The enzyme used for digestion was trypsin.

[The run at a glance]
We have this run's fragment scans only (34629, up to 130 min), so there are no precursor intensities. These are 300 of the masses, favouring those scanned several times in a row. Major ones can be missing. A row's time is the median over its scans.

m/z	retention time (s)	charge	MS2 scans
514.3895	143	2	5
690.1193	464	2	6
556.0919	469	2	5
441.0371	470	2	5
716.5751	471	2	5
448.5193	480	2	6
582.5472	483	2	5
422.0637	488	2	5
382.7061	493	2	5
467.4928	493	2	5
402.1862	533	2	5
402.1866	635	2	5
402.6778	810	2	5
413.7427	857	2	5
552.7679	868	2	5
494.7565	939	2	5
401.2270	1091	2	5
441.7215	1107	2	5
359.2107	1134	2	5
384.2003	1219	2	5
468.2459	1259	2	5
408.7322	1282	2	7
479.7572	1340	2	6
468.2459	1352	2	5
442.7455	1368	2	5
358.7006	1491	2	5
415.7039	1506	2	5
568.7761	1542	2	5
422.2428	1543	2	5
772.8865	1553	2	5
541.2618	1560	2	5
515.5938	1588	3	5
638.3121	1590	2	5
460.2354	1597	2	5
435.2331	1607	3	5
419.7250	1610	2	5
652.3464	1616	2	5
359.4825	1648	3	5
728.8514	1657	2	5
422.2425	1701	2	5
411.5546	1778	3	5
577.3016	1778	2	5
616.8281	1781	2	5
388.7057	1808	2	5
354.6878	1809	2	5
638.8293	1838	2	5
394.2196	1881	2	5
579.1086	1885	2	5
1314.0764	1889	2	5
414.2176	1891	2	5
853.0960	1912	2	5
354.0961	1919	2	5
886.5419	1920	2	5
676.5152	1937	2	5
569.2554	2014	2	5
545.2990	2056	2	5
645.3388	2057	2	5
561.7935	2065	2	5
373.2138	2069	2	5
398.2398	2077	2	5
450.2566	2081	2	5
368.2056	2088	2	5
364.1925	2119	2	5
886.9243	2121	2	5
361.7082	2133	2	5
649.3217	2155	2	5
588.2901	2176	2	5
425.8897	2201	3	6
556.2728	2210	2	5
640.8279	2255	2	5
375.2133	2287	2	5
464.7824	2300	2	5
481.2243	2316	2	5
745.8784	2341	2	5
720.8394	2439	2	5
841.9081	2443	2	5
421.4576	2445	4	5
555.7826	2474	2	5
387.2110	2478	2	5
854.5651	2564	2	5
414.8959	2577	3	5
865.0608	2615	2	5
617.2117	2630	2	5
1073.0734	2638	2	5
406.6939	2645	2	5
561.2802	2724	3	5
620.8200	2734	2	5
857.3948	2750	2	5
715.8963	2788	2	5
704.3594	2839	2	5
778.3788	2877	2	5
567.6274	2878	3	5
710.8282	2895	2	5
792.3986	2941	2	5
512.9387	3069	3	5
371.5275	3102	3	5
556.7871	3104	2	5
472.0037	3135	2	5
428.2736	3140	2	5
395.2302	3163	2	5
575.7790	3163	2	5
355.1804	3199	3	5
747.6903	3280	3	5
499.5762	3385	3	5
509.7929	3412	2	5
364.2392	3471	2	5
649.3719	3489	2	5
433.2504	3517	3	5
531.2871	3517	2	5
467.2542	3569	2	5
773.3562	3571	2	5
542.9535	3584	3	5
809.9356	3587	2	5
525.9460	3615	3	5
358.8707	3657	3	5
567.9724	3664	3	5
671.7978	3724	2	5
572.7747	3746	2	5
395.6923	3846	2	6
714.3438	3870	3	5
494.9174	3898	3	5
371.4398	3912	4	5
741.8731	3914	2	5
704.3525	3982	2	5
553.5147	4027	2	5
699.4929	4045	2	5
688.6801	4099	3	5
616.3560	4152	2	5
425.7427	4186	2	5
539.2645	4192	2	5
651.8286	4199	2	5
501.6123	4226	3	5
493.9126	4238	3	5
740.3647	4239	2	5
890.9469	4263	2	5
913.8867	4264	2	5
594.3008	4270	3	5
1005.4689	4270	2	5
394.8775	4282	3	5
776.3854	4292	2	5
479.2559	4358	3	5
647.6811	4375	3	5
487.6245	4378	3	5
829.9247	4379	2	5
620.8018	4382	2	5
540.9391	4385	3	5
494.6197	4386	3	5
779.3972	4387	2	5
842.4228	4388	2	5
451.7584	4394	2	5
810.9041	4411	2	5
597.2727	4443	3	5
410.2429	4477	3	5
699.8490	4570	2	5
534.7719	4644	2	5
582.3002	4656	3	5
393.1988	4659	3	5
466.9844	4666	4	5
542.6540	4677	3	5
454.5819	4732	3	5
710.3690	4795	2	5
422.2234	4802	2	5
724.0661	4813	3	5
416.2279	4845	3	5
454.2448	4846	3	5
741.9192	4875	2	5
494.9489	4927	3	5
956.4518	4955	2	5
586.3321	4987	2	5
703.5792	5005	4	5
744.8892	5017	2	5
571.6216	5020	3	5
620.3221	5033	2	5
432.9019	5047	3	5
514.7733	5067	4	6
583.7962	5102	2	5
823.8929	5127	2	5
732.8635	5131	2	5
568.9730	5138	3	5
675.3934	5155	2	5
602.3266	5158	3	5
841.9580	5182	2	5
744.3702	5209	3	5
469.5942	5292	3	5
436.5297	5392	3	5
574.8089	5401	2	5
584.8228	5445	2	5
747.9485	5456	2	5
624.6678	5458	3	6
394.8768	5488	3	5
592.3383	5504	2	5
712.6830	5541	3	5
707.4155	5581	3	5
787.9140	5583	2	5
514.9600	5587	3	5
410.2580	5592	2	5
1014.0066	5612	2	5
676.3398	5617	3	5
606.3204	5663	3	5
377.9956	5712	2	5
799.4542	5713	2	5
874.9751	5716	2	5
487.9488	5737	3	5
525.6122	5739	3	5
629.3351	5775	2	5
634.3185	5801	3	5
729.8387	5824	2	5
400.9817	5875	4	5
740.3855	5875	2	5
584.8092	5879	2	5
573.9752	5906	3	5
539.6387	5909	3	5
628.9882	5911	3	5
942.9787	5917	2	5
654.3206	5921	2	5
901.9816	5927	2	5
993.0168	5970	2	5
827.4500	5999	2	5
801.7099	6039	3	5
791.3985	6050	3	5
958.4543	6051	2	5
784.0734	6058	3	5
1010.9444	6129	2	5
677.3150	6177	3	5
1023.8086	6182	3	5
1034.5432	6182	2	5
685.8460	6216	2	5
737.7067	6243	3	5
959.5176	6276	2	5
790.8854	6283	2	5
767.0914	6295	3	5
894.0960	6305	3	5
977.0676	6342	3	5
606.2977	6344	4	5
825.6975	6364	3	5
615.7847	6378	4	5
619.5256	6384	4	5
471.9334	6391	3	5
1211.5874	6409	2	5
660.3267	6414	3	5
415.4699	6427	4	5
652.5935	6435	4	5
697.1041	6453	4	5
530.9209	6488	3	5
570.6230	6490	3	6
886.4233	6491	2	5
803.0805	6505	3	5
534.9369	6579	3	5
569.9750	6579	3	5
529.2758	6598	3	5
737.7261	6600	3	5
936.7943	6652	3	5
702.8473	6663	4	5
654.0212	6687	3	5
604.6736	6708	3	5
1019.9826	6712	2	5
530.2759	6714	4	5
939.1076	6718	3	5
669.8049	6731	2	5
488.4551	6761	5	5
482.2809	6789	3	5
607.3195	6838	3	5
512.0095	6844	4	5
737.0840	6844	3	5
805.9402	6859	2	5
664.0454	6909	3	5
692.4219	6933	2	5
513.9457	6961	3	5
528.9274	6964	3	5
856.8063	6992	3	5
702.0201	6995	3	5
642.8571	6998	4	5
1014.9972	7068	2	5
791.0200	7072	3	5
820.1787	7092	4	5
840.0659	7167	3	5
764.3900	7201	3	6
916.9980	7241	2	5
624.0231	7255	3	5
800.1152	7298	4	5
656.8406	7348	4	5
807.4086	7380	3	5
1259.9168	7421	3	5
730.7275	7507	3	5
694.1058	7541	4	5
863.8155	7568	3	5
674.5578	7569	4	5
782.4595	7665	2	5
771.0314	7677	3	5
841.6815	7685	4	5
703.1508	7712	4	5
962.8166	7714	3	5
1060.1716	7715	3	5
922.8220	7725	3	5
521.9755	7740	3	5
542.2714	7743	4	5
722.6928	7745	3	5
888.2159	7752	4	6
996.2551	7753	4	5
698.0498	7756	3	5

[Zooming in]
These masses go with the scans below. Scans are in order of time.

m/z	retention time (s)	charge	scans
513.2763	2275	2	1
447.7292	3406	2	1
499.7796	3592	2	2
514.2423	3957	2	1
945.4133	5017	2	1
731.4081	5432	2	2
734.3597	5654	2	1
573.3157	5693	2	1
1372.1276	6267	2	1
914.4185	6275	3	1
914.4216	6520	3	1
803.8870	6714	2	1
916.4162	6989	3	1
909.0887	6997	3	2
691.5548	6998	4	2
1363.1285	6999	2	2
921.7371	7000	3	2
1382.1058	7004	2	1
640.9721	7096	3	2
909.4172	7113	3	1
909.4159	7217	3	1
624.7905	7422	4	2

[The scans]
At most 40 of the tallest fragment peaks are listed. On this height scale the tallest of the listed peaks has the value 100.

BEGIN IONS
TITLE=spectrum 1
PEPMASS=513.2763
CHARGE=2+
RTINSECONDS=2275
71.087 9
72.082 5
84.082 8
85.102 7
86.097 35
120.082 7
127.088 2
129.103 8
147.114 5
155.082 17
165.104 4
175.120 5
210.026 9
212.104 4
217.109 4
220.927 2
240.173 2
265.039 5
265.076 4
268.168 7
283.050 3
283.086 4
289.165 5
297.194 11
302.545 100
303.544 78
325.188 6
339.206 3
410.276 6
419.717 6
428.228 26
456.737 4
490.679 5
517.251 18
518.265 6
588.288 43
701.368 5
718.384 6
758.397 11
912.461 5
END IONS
Possible sequences:
- IGPGIAGGNNR | 99%
Identified fragments:
- 588.288: y6
- 86.097: L/I immonium
- 428.228: y9++
- 517.251: y5
- 758.397: y8
- 297.194: a4
- 268.168: b3
- 419.717: y9-NH3++
- 325.188: b4
- 701.368: y7
- 912.461: y10
- 289.165: y2
- 175.120: y1
- 212.104: GPG internal
- 456.737: y10++
- 339.206: PGIA internal
- 240.173: a3

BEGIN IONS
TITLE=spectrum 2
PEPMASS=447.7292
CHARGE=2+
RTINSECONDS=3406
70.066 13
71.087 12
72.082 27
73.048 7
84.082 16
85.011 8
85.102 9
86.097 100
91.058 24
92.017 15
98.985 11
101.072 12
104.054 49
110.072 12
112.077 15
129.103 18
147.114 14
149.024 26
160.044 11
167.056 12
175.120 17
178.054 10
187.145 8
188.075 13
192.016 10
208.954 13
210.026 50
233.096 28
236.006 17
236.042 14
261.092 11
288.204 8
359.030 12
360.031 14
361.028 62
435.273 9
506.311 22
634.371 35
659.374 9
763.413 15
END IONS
Possible sequences:
- MEQAFLR | 99%
Identified fragments:
- 86.097: L/I immonium
- 104.054: M immonium
- 634.371: y5
- 233.096: a2
- 506.311: y4
- 175.120: y1
- 763.413: y6
- 101.072: Q immonium
- 261.092: b2
- 435.273: y3
- 288.204: y2

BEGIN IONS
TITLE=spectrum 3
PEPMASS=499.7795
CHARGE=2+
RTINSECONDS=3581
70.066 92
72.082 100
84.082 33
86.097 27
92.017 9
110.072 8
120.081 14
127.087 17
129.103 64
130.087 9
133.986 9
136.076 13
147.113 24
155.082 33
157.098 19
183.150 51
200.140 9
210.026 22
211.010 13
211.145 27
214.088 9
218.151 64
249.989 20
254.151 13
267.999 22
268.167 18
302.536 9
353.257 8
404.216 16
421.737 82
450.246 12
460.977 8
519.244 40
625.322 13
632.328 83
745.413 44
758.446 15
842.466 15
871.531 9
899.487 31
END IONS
Possible sequences:
- VGPLLDADAK | 99%
Identified fragments:
- 72.082: V immonium
- 70.066: P immonium
- 632.328: y6
- 421.737: y8++
- 218.151: y2
- 129.103: a2
- 183.150: PL-CO internal
- 745.413: y7
- 519.244: y5
- 155.082: GP internal
- 84.082: K-NH3 immonium
- 899.487: y9
- 86.097: L/I immonium
- 211.145: PL internal
- 147.113: y1
- 157.098: b2
- 268.167: GPL internal
- 127.087: GP-CO internal
- 404.216: y4
- 842.466: y8
- 625.322: PLLDAD internal
- 254.151: b3
- 450.246: y9++
- 130.087: y1-NH3
- 200.140: y2-H2O

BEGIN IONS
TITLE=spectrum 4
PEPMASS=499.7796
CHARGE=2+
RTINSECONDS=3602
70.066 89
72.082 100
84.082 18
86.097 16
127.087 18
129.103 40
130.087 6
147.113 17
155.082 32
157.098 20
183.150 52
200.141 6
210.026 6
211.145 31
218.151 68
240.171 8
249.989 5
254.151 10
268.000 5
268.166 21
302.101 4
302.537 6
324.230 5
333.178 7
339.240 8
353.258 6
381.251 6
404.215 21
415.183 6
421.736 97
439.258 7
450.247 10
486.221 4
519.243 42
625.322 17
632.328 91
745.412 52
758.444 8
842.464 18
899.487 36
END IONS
Same precursor as scan 3 and at about the same time. Recurring here: scan 3's y4, y5, y6, y7, y8, y8++, y9 and y9++.
Possible sequences:
- VGPLLDADAK | 99%
Identified fragments:
- 72.082: V immonium
- 421.736: y8++
- 632.328: y6
- 70.066: P immonium
- 218.151: y2
- 745.412: y7
- 183.150: PL-CO internal
- 519.243: y5
- 129.103: a2
- 899.487: y9
- 155.082: GP internal
- 211.145: PL internal
- 268.166: GPL internal
- 404.215: y4
- 157.098: b2
- 842.464: y8
- 127.087: GP-CO internal
- 84.082: K-NH3 immonium
- 625.322: PLLDAD internal
- 147.113: y1
- 86.097: L/I immonium
- 254.151: b3
- 450.247: y9++
- 439.258: PLLD internal
- 333.178: y3
- 415.183: LDAD internal
- 381.251: GPLL internal
- 130.087: y1-NH3
- 200.141: y2-H2O
- 324.230: PLL internal
- 302.101: DAD internal

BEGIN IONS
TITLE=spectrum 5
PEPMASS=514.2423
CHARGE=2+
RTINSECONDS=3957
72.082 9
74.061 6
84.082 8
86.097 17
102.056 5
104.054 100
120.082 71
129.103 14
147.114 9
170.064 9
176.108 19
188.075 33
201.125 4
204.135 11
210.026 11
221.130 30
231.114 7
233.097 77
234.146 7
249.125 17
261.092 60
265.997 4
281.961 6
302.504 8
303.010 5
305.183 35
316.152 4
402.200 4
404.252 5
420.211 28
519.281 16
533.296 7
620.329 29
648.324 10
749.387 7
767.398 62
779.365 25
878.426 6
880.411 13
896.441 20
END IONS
Possible sequences:
- MEFTVDTGK | 99%
Identified fragments:
- 104.054: M immonium
- 233.097: a2
- 120.082: F immonium
- 767.398: y7
- 261.092: b2
- 305.183: y3
- 221.130: FT-CO internal
- 620.329: y6
- 420.211: y4
- 896.441: y8
- 249.125: FT internal
- 519.281: y5
- 129.103: y1-H2O
- 204.135: y2
- 147.114: y1
- 72.082: V immonium
- 84.082: K-NH3 immonium
- 231.114: FT-H2O internal
- 749.387: y7-H2O
- 878.426: y8-H2O
- 74.061: T immonium
- 102.056: E immonium
- 402.200: y4-H2O
- 316.152: TVD internal
- 201.125: TV internal

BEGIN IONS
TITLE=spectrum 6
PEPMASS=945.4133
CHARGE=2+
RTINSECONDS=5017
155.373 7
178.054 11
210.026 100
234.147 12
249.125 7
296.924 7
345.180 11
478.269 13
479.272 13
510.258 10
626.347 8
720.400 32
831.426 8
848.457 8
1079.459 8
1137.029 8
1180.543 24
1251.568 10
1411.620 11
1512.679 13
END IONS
Possible sequences:
- AGTFTC[Carbamidomethyl]AGC[Carbamidomethyl]DQPLFESK isolated at M+1 | 90%
Identified fragments:
- 720.400: y6
- 1180.543: y10
- 1512.679: y13
- 234.147: y2
- 345.180: y3-H2O
- 1411.620: y12
- 1251.568: y11
- 510.258: y4
- 848.457: y7
- 831.426: y7-NH3

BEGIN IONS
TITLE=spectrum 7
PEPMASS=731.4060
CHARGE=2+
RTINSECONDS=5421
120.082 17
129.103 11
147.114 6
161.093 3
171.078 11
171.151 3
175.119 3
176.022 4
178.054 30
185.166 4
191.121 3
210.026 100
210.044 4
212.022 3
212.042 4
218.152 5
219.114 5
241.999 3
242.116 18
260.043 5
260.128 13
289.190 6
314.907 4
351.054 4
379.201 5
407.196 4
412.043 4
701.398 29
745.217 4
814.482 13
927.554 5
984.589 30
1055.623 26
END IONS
Possible sequences:
- TSAFAGLLGQQVAAK | 99%
Identified fragments:
- 984.589: y10
- 701.398: y7
- 1055.623: y11
- 242.116: b3-H2O
- 120.082: F immonium
- 814.482: y8
- 260.128: b3
- 171.078: b2-H2O
- 129.103: y1-H2O
- 289.190: y3
- 147.114: y1
- 218.152: y2
- 379.201: a4
- 219.114: AF internal
- 407.196: b4
- 191.121: AF-CO internal
- 161.093: a2

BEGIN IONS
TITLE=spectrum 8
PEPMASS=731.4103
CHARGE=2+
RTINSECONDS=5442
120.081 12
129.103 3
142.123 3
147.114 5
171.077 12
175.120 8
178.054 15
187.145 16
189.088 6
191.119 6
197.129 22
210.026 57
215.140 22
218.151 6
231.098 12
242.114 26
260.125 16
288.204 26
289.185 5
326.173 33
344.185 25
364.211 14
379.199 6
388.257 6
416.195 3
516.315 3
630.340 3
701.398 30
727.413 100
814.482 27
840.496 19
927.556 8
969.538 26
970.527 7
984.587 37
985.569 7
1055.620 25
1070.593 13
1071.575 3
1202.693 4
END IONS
The same precursor as scan 7 and at about the same time. Recurring here: scan 7's b3, y1, y2, y3, y7, y8, y10 and y11.
Possible sequences:
- TSAFAGLLGQQVAAK | 99%
Identified fragments:
- 984.587: y10
- 701.398: y7
- 814.482: y8
- 242.114: b3-H2O
- 1055.620: y11
- 260.125: b3
- 171.077: b2-H2O
- 120.081: F immonium
- 218.151: y2
- 388.257: y4
- 189.088: b2
- 147.114: y1
- 289.185: y3
- 1202.693: y12
- 516.315: y5
- 129.103: y1-H2O

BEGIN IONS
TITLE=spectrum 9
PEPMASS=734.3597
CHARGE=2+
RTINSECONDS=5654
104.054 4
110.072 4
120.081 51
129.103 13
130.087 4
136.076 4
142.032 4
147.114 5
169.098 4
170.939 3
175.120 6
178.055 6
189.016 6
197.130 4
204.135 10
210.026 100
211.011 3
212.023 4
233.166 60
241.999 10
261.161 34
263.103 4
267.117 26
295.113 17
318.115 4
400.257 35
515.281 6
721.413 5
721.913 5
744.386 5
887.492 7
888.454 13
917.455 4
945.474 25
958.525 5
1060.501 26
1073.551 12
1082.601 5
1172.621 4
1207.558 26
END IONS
Possible sequences:
- FLFDGGSTQDPVGK | 99%
Identified fragments:
- 233.166: a2
- 120.081: F immonium
- 400.257: y4
- 261.161: b2
- 1060.501: y11
- 1207.558: y12
- 945.474: y10
- 888.454: y9
- 129.103: y1-H2O
- 204.135: y2
- 515.281: y5
- 147.114: y1
- 744.386: y7
- 263.103: FD internal
- 130.087: y1-NH3
- 197.130: PV internal

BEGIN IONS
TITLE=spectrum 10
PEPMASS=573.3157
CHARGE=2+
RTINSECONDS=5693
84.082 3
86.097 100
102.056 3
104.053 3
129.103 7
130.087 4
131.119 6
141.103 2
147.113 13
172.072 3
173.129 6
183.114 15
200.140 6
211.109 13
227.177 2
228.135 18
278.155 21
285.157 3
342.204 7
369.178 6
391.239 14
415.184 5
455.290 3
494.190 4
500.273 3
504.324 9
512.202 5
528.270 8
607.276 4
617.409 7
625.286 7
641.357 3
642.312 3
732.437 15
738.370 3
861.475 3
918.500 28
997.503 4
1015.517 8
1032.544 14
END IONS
Possible sequences:
- LNGEDLLIMK | 70%
- INGEDLLIMK | 30%
Identified fragments, taking the likeliest candidate:
- 86.097: L/I immonium
- 918.500: y8
- 278.155: y2
- 228.135: b2
- 732.437: y6
- 391.239: y3
- 1032.544: y9
- 147.113: y1
- 211.109: b2-NH3
- 504.324: y4
- 1015.517: y9-NH3
- 129.103: y1-H2O
- 625.286: b6-NH3
- 617.409: y5
- 342.204: DLL internal
- 200.140: a2
- 512.202: b5-NH3
- 415.184: GEDL internal
- 130.087: y1-NH3
- 861.475: y7
- 102.056: E immonium
- 172.072: NG internal
- 738.370: b7-NH3
- 104.053: M immonium
- 84.082: K-NH3 immonium
- 285.157: b3
- 455.290: DLLI internal
- 642.312: b6
- 227.177: LL internal

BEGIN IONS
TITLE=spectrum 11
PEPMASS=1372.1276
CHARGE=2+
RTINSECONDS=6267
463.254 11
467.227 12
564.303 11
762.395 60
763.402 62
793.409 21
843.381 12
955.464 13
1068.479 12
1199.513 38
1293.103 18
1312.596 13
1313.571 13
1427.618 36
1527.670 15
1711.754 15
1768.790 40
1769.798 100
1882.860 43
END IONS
Possible sequences:
- GTGPAM[Oxidation]TDLLGGQVDIMC[Carbamidomethyl]DQTTNTTK isolated at M+2 | 85%
Identified fragments:
- 1769.798: y16 iso1
- 1768.790: y16
- 1199.513: y10
- 1427.618: y12
- 793.409: y7
- 955.464: b10-H2O
- 1312.596: y11
- 1068.479: y9
- 467.227: b6-CH4SO
- 463.254: y4
- 564.303: y5

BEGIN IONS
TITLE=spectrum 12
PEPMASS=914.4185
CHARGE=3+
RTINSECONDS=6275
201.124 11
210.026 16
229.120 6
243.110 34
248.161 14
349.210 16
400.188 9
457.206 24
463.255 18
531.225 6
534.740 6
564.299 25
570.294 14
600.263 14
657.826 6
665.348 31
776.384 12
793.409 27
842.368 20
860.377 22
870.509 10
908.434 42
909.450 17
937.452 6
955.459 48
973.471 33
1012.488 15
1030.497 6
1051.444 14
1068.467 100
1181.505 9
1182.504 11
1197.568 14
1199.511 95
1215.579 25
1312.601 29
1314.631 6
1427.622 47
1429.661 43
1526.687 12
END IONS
Possible sequences:
- GTGPAM[Oxidation]TDLLGGQVDIMC[Carbamidomethyl]DQTTNTTK | 95%
Identified fragments:
- 1068.467: y9
- 1199.511: y10
- 955.459: b10-H2O
- 1427.622: y12
- 1429.661: b15
- 908.434: y8
- 243.110: GGQ internal
- 973.471: b10
- 665.348: y6
- 1312.601: y11
- 793.409: y7
- 564.299: y5
- 1215.579: b13
- 860.377: b9
- 842.368: b9-H2O
- 463.255: y4
- 349.210: y3
- 1012.488: b11-H2O
- 248.161: y2
- 1197.568: b13-H2O
- 1051.444: y9-NH3
- 600.263: y10++
- 776.384: y7-NH3
- 1526.687: y13
- 201.124: DL-CO internal
- 1182.504: y10-H2O iso1
- 1181.505: y10-H2O
- 400.188: GQVD internal
- 531.225: b6
- 534.740: y9++
- 1030.497: b11
- 229.120: DL internal
- 1314.631: b14

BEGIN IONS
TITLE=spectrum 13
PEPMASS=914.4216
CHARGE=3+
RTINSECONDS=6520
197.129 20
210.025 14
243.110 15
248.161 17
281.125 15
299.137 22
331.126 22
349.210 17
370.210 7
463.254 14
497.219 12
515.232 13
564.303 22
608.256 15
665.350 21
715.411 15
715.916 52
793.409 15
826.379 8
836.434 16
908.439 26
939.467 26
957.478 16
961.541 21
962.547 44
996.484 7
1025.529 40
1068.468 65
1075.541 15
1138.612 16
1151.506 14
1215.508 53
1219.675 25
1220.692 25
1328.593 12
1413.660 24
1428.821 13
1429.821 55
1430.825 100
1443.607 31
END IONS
Same precursor as scan 12, but 4 min later. A modification may sit on another residue here, which would move the fragments between the two sites. Shared peaks include scan 12's y2, y3, y4, y5, y6, y7, y8 and y9.
Possible sequences:
- GTGPAMTDLLGGQVDIM[Oxidation]C[Carbamidomethyl]DQTTNTTK | 99%
Identified fragments:
- 1068.468: y9
- 1215.508: y10
- 1443.607: y12
- 939.467: b10-H2O
- 908.439: y8
- 1413.660: b15
- 564.303: y5
- 665.350: y6
- 248.161: y2
- 349.210: y3
- 957.478: b10
- 608.256: y10++
- 243.110: GGQ internal
- 793.409: y7
- 1151.506: y10-CH4SO
- 463.254: y4
- 515.232: b6
- 497.219: b6-H2O
- 1328.593: y11
- 826.379: b9-H2O
- 996.484: b11-H2O

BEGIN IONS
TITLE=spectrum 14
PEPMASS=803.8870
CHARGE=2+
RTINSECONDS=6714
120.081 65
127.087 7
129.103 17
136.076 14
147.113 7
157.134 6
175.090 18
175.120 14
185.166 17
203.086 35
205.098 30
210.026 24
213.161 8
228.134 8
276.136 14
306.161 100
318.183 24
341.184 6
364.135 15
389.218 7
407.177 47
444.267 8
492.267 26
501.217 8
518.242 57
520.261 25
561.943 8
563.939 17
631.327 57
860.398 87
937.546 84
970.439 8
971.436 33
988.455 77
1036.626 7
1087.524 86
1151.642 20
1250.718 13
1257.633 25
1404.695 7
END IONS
Possible sequences:
- AMFGIVQGGDIPDMR | 99%
Identified fragments:
- 306.161: y2
- 860.398: y8
- 1087.524: y10
- 988.455: y9
- 120.081: F immonium
- 518.242: y4
- 631.327: y5
- 407.177: b4
- 203.086: b2
- 971.436: y9-NH3
- 205.098: FG internal
- 492.267: a5
- 1257.633: y12
- 520.261: b5
- 318.183: FGI internal
- 175.090: a2
- 185.166: IV-CO internal
- 175.120: y1
- 213.161: IV internal
- 501.217: y4-NH3
- 970.439: y9-H2O
- 228.134: VQ internal
- 1404.695: y13

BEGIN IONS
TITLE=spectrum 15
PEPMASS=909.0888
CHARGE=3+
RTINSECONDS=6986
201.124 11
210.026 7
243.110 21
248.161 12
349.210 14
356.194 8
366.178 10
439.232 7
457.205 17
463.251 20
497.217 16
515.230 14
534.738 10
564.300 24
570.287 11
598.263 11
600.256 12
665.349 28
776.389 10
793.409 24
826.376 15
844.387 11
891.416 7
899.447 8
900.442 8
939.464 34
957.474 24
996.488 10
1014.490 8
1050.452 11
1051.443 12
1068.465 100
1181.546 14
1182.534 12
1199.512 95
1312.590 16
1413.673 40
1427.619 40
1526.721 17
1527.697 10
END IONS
Relative to scan 12, the neutral mass is about 15.99 Da lighter. Shared peaks include that scan's y6, y7, y9, y9++, y10, y10++, y11 and y12. Moved by the same mass: scan 12's b6 to 515.230, b9 to 844.387, b10 to 957.474, b11 to 1014.490, b15 to 1413.673.
Possible sequences:
- GTGPAMTDLLGGQVDIMC[Carbamidomethyl]DQTTNTTK | 99%
Identified fragments:
- 1068.465: y9
- 1199.512: y10
- 1413.673: b15
- 1427.619: y12
- 939.464: b10-H2O
- 665.349: y6
- 957.474: b10
- 564.300: y5
- 793.409: y7
- 243.110: GGQ internal
- 463.251: y4
- 1312.590: y11
- 497.217: b6-H2O
- 826.376: b9-H2O
- 515.230: b6
- 349.210: y3
- 248.161: y2
- 1051.443: y9-NH3
- 600.256: y10++
- 844.387: b9
- 598.263: b7-H2O
- 1050.452: y9-H2O
- 366.178: b5-H2O
- 534.738: y9++
- 996.488: b11-H2O
- 1014.490: b11
- 356.194: LGGQ internal
- 891.416: y8-NH3

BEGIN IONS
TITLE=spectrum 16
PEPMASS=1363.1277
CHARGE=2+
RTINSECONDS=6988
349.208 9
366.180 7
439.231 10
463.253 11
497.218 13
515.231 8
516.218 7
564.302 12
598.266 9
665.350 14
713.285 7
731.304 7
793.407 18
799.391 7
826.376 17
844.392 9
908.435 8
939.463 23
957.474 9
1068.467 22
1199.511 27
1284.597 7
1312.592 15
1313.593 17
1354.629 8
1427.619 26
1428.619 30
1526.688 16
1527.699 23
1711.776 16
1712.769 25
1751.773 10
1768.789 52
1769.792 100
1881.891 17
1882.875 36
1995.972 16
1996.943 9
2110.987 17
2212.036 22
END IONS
Same neutral mass as scan 15, at another charge and at about the same time. Shared peaks include that scan's y4, y5, y6, y7, y9, y10, y11 and y12.
Possible sequences:
- GTGPAMTDLLGGQVDIMC[Carbamidomethyl]DQTTNTTK | 99%
Identified fragments:
- 1769.792: y16 iso1
- 1768.789: y16
- 1428.619: y12 iso1
- 1199.511: y10
- 1427.619: y12
- 1712.769: y15 iso1
- 1527.699: y13 iso1
- 939.463: b10-H2O
- 1068.467: y9
- 793.407: y7
- 1881.891: y17
- 826.376: b9-H2O
- 1313.593: y11 iso1
- 1711.776: y15
- 1526.688: y13
- 1312.592: y11
- 665.350: y6
- 497.218: b6-H2O
- 564.302: y5
- 463.253: y4
- 1751.773: y16-NH3
- 844.392: b9
- 598.266: b7-H2O
- 957.474: b10
- 349.208: y3
- 1354.629: precursor-NH3++
- 908.435: y8
- 515.231: b6
- 516.218: PAMTD internal
- 731.304: b8
- 366.180: b5-H2O

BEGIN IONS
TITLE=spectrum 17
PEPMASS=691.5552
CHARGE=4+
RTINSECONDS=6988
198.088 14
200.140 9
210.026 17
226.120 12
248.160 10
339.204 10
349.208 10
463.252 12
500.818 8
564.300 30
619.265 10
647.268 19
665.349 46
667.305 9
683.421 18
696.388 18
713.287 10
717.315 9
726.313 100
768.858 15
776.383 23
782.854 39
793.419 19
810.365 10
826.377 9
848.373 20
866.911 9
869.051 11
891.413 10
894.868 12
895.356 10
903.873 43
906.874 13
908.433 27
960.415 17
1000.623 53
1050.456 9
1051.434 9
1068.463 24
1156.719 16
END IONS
Possible sequences:
- GTGPAMTDLLGGQVDIMC[Carbamidomethyl]DQTTNTTK with a calcium ion in place of two protons (+37.947 Da) (unlocalised) | 40%
Identified fragments:
- 665.349: y6
- 903.873: y16++
- 564.300: y5
- 908.433: y8
- 1068.463: y9
- 776.383: y7-NH3
- 960.415: y17++
- 198.088: b3-H2O
- 226.120: GPA internal
- 463.252: y4
- 894.868: y16-H2O++
- 895.356: y16-NH3++
- 891.413: y8-NH3
- 713.287: b8-H2O
- 349.208: y3
- 248.160: y2
- 1051.434: y9-NH3
- 826.377: b9-H2O
- 1050.456: y9-H2O

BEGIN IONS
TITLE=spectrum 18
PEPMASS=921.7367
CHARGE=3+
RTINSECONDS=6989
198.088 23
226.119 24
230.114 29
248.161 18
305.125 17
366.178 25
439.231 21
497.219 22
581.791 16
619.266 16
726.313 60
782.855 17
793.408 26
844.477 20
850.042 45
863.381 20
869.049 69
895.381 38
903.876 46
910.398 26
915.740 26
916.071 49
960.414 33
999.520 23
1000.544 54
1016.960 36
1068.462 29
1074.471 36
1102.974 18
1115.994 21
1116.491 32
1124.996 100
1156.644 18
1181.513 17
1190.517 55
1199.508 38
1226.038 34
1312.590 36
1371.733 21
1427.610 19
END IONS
Possible sequences: unidentified

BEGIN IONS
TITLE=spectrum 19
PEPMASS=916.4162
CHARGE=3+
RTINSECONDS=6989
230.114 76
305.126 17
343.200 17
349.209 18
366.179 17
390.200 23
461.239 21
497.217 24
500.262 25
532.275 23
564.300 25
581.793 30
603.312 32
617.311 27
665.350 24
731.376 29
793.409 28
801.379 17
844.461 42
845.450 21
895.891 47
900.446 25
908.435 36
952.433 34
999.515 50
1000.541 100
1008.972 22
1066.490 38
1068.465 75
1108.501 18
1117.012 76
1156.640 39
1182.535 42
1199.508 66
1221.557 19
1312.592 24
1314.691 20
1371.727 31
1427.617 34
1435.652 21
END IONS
Possible sequences: no peptide assigned

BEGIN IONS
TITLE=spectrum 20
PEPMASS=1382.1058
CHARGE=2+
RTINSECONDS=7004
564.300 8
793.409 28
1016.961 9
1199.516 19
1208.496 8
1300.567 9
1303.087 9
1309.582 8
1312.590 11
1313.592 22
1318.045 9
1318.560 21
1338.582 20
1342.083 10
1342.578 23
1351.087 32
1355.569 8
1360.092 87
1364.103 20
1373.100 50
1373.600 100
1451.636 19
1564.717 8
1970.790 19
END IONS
Possible sequences:
- GTGPAMTDLLGGQVDIMC[Carbamidomethyl]DQTTNTTK with a calcium ion in place of two protons (+37.947 Da); the site is not settled | 40%
Identified fragments:
- 1373.600: precursor-NH3++
- 1373.100: precursor-H2O++
- 793.409: y7
- 1318.560: b14-H2O
- 1451.636: b15
- 1970.790: b19
- 1199.516: y10
- 1312.590: y11
- 1303.087: y24++
- 564.300: y5
- 1564.717: b16

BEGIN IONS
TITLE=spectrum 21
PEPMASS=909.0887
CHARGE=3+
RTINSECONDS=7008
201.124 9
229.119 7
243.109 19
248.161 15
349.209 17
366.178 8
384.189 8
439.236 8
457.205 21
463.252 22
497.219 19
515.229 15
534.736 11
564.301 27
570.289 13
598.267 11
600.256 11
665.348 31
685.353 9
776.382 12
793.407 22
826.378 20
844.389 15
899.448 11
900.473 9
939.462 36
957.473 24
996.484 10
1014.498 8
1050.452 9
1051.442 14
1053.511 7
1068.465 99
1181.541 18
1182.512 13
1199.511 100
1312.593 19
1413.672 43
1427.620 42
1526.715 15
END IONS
Same precursor as scan 15 and at about the same time. Shared peaks include scan 15's y6, y7, y9, y9++, y10, y10++, y11 and y12.
Possible sequences:
- GTGPAMTDLLGGQVDIMC[Carbamidomethyl]DQTTNTTK | 99%
Identified fragments:
- 1199.511: y10
- 1068.465: y9
- 1413.672: b15
- 1427.620: y12
- 939.462: b10-H2O
- 665.348: y6
- 564.301: y5
- 957.473: b10
- 793.407: y7
- 463.252: y4
- 826.378: b9-H2O
- 1312.593: y11
- 243.109: GGQ internal
- 497.219: b6-H2O
- 349.209: y3
- 515.229: b6
- 248.161: y2
- 844.389: b9
- 1051.442: y9-NH3
- 776.382: y7-NH3
- 600.256: y10++
- 598.267: b7-H2O
- 534.736: y9++
- 996.484: b11-H2O
- 201.124: DL-CO internal
- 1050.452: y9-H2O
- 366.178: b5-H2O
- 384.189: b5
- 1014.498: b11
- 229.119: DL internal
- 1053.511: b12-H2O

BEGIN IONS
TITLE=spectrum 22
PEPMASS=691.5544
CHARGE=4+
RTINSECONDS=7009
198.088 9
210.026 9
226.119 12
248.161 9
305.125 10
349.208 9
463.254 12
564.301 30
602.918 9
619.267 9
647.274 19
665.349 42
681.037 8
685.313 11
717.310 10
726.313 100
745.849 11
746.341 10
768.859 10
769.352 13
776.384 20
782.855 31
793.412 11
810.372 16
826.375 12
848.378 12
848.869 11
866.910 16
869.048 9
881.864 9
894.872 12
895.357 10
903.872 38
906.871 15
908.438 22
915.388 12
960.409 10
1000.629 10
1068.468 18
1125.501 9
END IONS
Possible sequences:
- GTGPAMTDLLGGQVDIMC[Carbamidomethyl]DQTTNTTK and a calcium ion in place of two protons (+37.947 Da), position not fixed by the fragments | 40%
Identified fragments:
- 665.349: y6
- 903.872: y16++
- 564.301: y5
- 908.438: y8
- 776.384: y7-NH3
- 1068.468: y9
- 894.872: y16-H2O++
- 826.375: b9-H2O
- 463.254: y4
- 226.119: GPA internal
- 793.412: y7
- 960.409: y17++
- 895.357: y16-NH3++
- 198.088: b3-H2O
- 349.208: y3
- 248.161: y2

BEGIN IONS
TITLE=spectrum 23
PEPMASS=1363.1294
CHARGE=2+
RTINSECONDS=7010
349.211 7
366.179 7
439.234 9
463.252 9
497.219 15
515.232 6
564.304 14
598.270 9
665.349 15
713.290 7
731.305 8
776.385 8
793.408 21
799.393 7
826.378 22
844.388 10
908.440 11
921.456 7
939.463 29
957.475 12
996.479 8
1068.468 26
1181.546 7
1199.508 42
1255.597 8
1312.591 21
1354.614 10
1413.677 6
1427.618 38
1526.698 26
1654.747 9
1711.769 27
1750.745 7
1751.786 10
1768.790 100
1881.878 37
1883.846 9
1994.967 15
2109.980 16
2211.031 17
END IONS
The same neutral mass as scan 21, in a different charge state and at about the same time. The peaks in common include scan 21's y4, y5, y6, y7, y9, y10, y11 and y12.
Possible sequences:
- GTGPAMTDLLGGQVDIMC[Carbamidomethyl]DQTTNTTK | 99%
Identified fragments:
- 1768.790: y16
- 1199.508: y10
- 1427.618: y12
- 1881.878: y17
- 939.463: b10-H2O
- 1711.769: y15
- 1068.468: y9
- 1526.698: y13
- 826.378: b9-H2O
- 1312.591: y11
- 793.408: y7
- 2211.031: y20
- 2109.980: y19
- 665.349: y6
- 1994.967: y18
- 497.219: b6-H2O
- 564.304: y5
- 957.475: b10
- 908.440: y8
- 1354.614: precursor-NH3++
- 844.388: b9
- 1654.747: y14
- 463.252: y4
- 598.270: b7-H2O
- 996.479: b11-H2O
- 731.305: b8
- 776.385: y7-NH3
- 1255.597: y23++
- 349.211: y3
- 713.290: b8-H2O
- 366.179: b5-H2O
- 1413.677: b15
- 515.232: b6

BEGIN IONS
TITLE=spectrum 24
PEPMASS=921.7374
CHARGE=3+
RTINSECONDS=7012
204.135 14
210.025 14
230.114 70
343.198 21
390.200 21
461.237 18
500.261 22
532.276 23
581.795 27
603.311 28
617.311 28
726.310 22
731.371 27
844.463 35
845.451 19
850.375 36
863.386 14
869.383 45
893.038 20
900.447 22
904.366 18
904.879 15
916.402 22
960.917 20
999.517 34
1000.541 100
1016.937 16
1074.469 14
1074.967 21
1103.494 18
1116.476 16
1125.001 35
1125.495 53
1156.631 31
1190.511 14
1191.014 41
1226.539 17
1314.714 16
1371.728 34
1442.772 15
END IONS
Possible sequences:
- GTGPAMTDLLGGQVDIMC[Carbamidomethyl]DQTTNTTK plus a calcium ion in place of two protons (+37.947 Da), site not determined | 40%
Identified fragments:
- 1125.495: y20++ iso1
- 1125.001: y20++
- 1074.967: y19++ iso1
- 1016.937: y18++
- 1116.476: y20-NH3++
- 1074.469: y19++
- 1190.511: y21++

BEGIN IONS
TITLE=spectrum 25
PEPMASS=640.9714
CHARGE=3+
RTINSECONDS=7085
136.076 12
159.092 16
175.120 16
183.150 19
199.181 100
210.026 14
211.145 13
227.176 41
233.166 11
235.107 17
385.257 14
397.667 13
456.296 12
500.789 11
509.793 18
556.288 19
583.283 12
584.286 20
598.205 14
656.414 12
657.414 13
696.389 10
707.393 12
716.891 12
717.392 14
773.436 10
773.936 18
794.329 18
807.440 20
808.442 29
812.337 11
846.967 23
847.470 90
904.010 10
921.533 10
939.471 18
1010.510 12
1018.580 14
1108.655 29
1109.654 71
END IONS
Possible sequences:
- HC[Carbamidomethyl]DNALTVAGWLSDHPK | 90%
Identified fragments:
- 939.471: y8
- 794.329: b7-H2O
- 159.092: W immonium
- 598.205: b5
- 397.667: b7-H2O++
- 1010.510: y9
- 583.283: y5
- 812.337: b7

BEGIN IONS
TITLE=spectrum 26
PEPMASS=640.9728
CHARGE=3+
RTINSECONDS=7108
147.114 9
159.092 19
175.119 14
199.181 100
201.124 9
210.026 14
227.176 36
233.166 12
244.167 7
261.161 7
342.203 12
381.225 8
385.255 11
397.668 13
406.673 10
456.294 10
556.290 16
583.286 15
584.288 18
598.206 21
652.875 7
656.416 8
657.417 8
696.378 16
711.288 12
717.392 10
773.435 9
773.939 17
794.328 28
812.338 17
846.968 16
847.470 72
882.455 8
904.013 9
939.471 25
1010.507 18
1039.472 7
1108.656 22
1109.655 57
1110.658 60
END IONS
Same precursor as scan 25 and at about the same time. Shared peaks include scan 25's b5, b7, y5, y8 and y9.
Possible sequences:
- HC[Carbamidomethyl]DNALTVAGWLSDHPK | 99%
Identified fragments:
- 794.328: b7-H2O
- 939.471: y8
- 598.206: b5
- 159.092: W immonium
- 1010.507: y9
- 812.338: b7
- 583.286: y5
- 397.668: b7-H2O++
- 711.288: b6
- 406.673: b7++
- 147.114: y1
- 381.225: y3
- 882.455: y7
- 244.167: y2
- 1039.472: b10

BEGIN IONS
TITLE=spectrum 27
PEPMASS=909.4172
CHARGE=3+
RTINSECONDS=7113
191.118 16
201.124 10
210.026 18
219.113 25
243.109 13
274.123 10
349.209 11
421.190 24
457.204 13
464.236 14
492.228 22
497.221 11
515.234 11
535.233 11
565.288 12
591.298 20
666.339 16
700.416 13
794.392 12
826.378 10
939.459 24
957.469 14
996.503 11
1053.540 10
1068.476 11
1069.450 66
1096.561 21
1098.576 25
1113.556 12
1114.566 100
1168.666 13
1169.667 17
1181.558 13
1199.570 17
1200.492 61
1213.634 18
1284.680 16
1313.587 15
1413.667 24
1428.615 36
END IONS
Relative to scan 15, the neutral mass is about 0.99 Da heavier. Recurring here: that scan's b6, b10, b15 and y3. Moved by the same mass: scan 15's y4 to 464.236, y5 to 565.288, y6 to 666.339, y7 to 794.392, y9 to 1069.450.
Possible sequences:
- GTGPAMTDLLGGQVDIMC[Carbamidomethyl]DQTTN[Deamidated]TTK | 90%
Identified fragments:
- 1069.450: y9
- 1200.492: y10
- 1428.615: y12
- 939.459: b10-H2O
- 1413.667: b15
- 1199.570: b13
- 666.339: y6
- 1313.587: y11
- 957.469: b10
- 464.236: y4
- 243.109: GGQ internal
- 1181.558: b13-H2O
- 565.288: y5
- 794.392: y7
- 515.234: b6
- 349.209: y3
- 497.221: b6-H2O
- 535.233: y9++
- 826.378: b9-H2O

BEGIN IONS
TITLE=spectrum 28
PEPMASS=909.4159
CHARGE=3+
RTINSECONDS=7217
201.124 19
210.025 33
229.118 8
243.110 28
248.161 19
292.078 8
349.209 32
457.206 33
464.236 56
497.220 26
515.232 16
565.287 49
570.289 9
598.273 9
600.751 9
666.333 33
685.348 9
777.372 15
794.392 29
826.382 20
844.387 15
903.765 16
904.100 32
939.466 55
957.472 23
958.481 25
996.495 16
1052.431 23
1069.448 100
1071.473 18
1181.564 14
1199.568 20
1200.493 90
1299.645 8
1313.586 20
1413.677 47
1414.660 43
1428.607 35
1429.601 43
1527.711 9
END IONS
The same precursor as scan 27, but 2 min later. Shared peaks include that scan's y4, y5, y6, y7, y9, y10, y11 and y12.
Possible sequences:
- GTGPAMTDLLGGQVDIMC[Carbamidomethyl]DQTTN[Deamidated]TTK | 99%
Identified fragments:
- 1069.448: y9
- 1200.493: y10
- 464.236: y4
- 939.466: b10-H2O
- 565.287: y5
- 1413.677: b15
- 1429.601: y12 iso1
- 1428.607: y12
- 666.333: y6
- 349.209: y3
- 794.392: y7
- 243.110: GGQ internal
- 497.220: b6-H2O
- 958.481: b10 iso1
- 957.472: b10
- 1052.431: y9-NH3
- 1199.568: b13
- 826.382: b9-H2O
- 1313.586: y11
- 248.161: y2
- 201.124: DL-CO internal
- 996.495: b11-H2O
- 515.232: b6
- 777.372: y7-NH3
- 844.387: b9
- 1181.564: b13-H2O
- 598.273: b7-H2O
- 600.751: y10++
- 292.078: MC[Carbamidomethyl] internal
- 229.118: DL internal

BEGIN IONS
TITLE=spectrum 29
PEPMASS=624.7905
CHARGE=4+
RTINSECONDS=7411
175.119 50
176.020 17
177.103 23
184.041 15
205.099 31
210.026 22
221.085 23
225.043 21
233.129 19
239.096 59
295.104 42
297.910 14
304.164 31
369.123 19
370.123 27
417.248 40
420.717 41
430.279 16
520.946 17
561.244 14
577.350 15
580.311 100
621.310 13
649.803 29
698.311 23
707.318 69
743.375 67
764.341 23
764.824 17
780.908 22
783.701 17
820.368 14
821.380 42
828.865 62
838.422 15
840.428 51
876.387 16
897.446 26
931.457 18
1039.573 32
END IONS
Possible sequences: unidentified

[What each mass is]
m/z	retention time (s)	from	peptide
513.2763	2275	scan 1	IGPGIAGGNNR
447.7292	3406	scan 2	MEQAFLR
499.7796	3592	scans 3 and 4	VGPLLDADAK
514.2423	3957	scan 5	MEFTVDTGK
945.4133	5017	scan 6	AGTFTC[Carbamidomethyl]AGC[Carbamidomethyl]DQPLFESK isolated at M+1
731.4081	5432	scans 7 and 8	TSAFAGLLGQQVAAK
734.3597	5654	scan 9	FLFDGGSTQDPVGK
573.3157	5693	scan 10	LNGEDLLIMK (I or L uncertain)
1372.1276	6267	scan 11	GTGPAM[Oxidation]TDLLGGQVDIMC[Carbamidomethyl]DQTTNTTK isolated at M+2
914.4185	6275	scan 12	GTGPAM[Oxidation]TDLLGGQVDIMC[Carbamidomethyl]DQTTNTTK
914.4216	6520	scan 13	GTGPAMTDLLGGQVDIM[Oxidation]C[Carbamidomethyl]DQTTNTTK
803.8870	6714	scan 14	AMFGIVQGGDIPDMR
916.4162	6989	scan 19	unknown
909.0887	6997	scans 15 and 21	GTGPAMTDLLGGQVDIMC[Carbamidomethyl]DQTTNTTK
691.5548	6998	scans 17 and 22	GTGPAMTDLLGGQVDIMC[Carbamidomethyl]DQTTNTTK + a calcium ion in place of two protons (+37.947 Da) (site open) (only a guess)
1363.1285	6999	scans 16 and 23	GTGPAMTDLLGGQVDIMC[Carbamidomethyl]DQTTNTTK
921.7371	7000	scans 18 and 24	GTGPAMTDLLGGQVDIMC[Carbamidomethyl]DQTTNTTK and a calcium ion in place of two protons (+37.947 Da), position not fixed by the fragments (only a guess)
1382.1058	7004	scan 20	GTGPAMTDLLGGQVDIMC[Carbamidomethyl]DQTTNTTK + a calcium ion in place of two protons (+37.947 Da) (site open) (only a guess)
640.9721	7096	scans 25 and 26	HC[Carbamidomethyl]DNALTVAGWLSDHPK
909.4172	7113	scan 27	GTGPAMTDLLGGQVDIMC[Carbamidomethyl]DQTTN[Deamidated]TTK
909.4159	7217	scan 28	GTGPAMTDLLGGQVDIMC[Carbamidomethyl]DQTTN[Deamidated]TTK
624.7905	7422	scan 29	unknown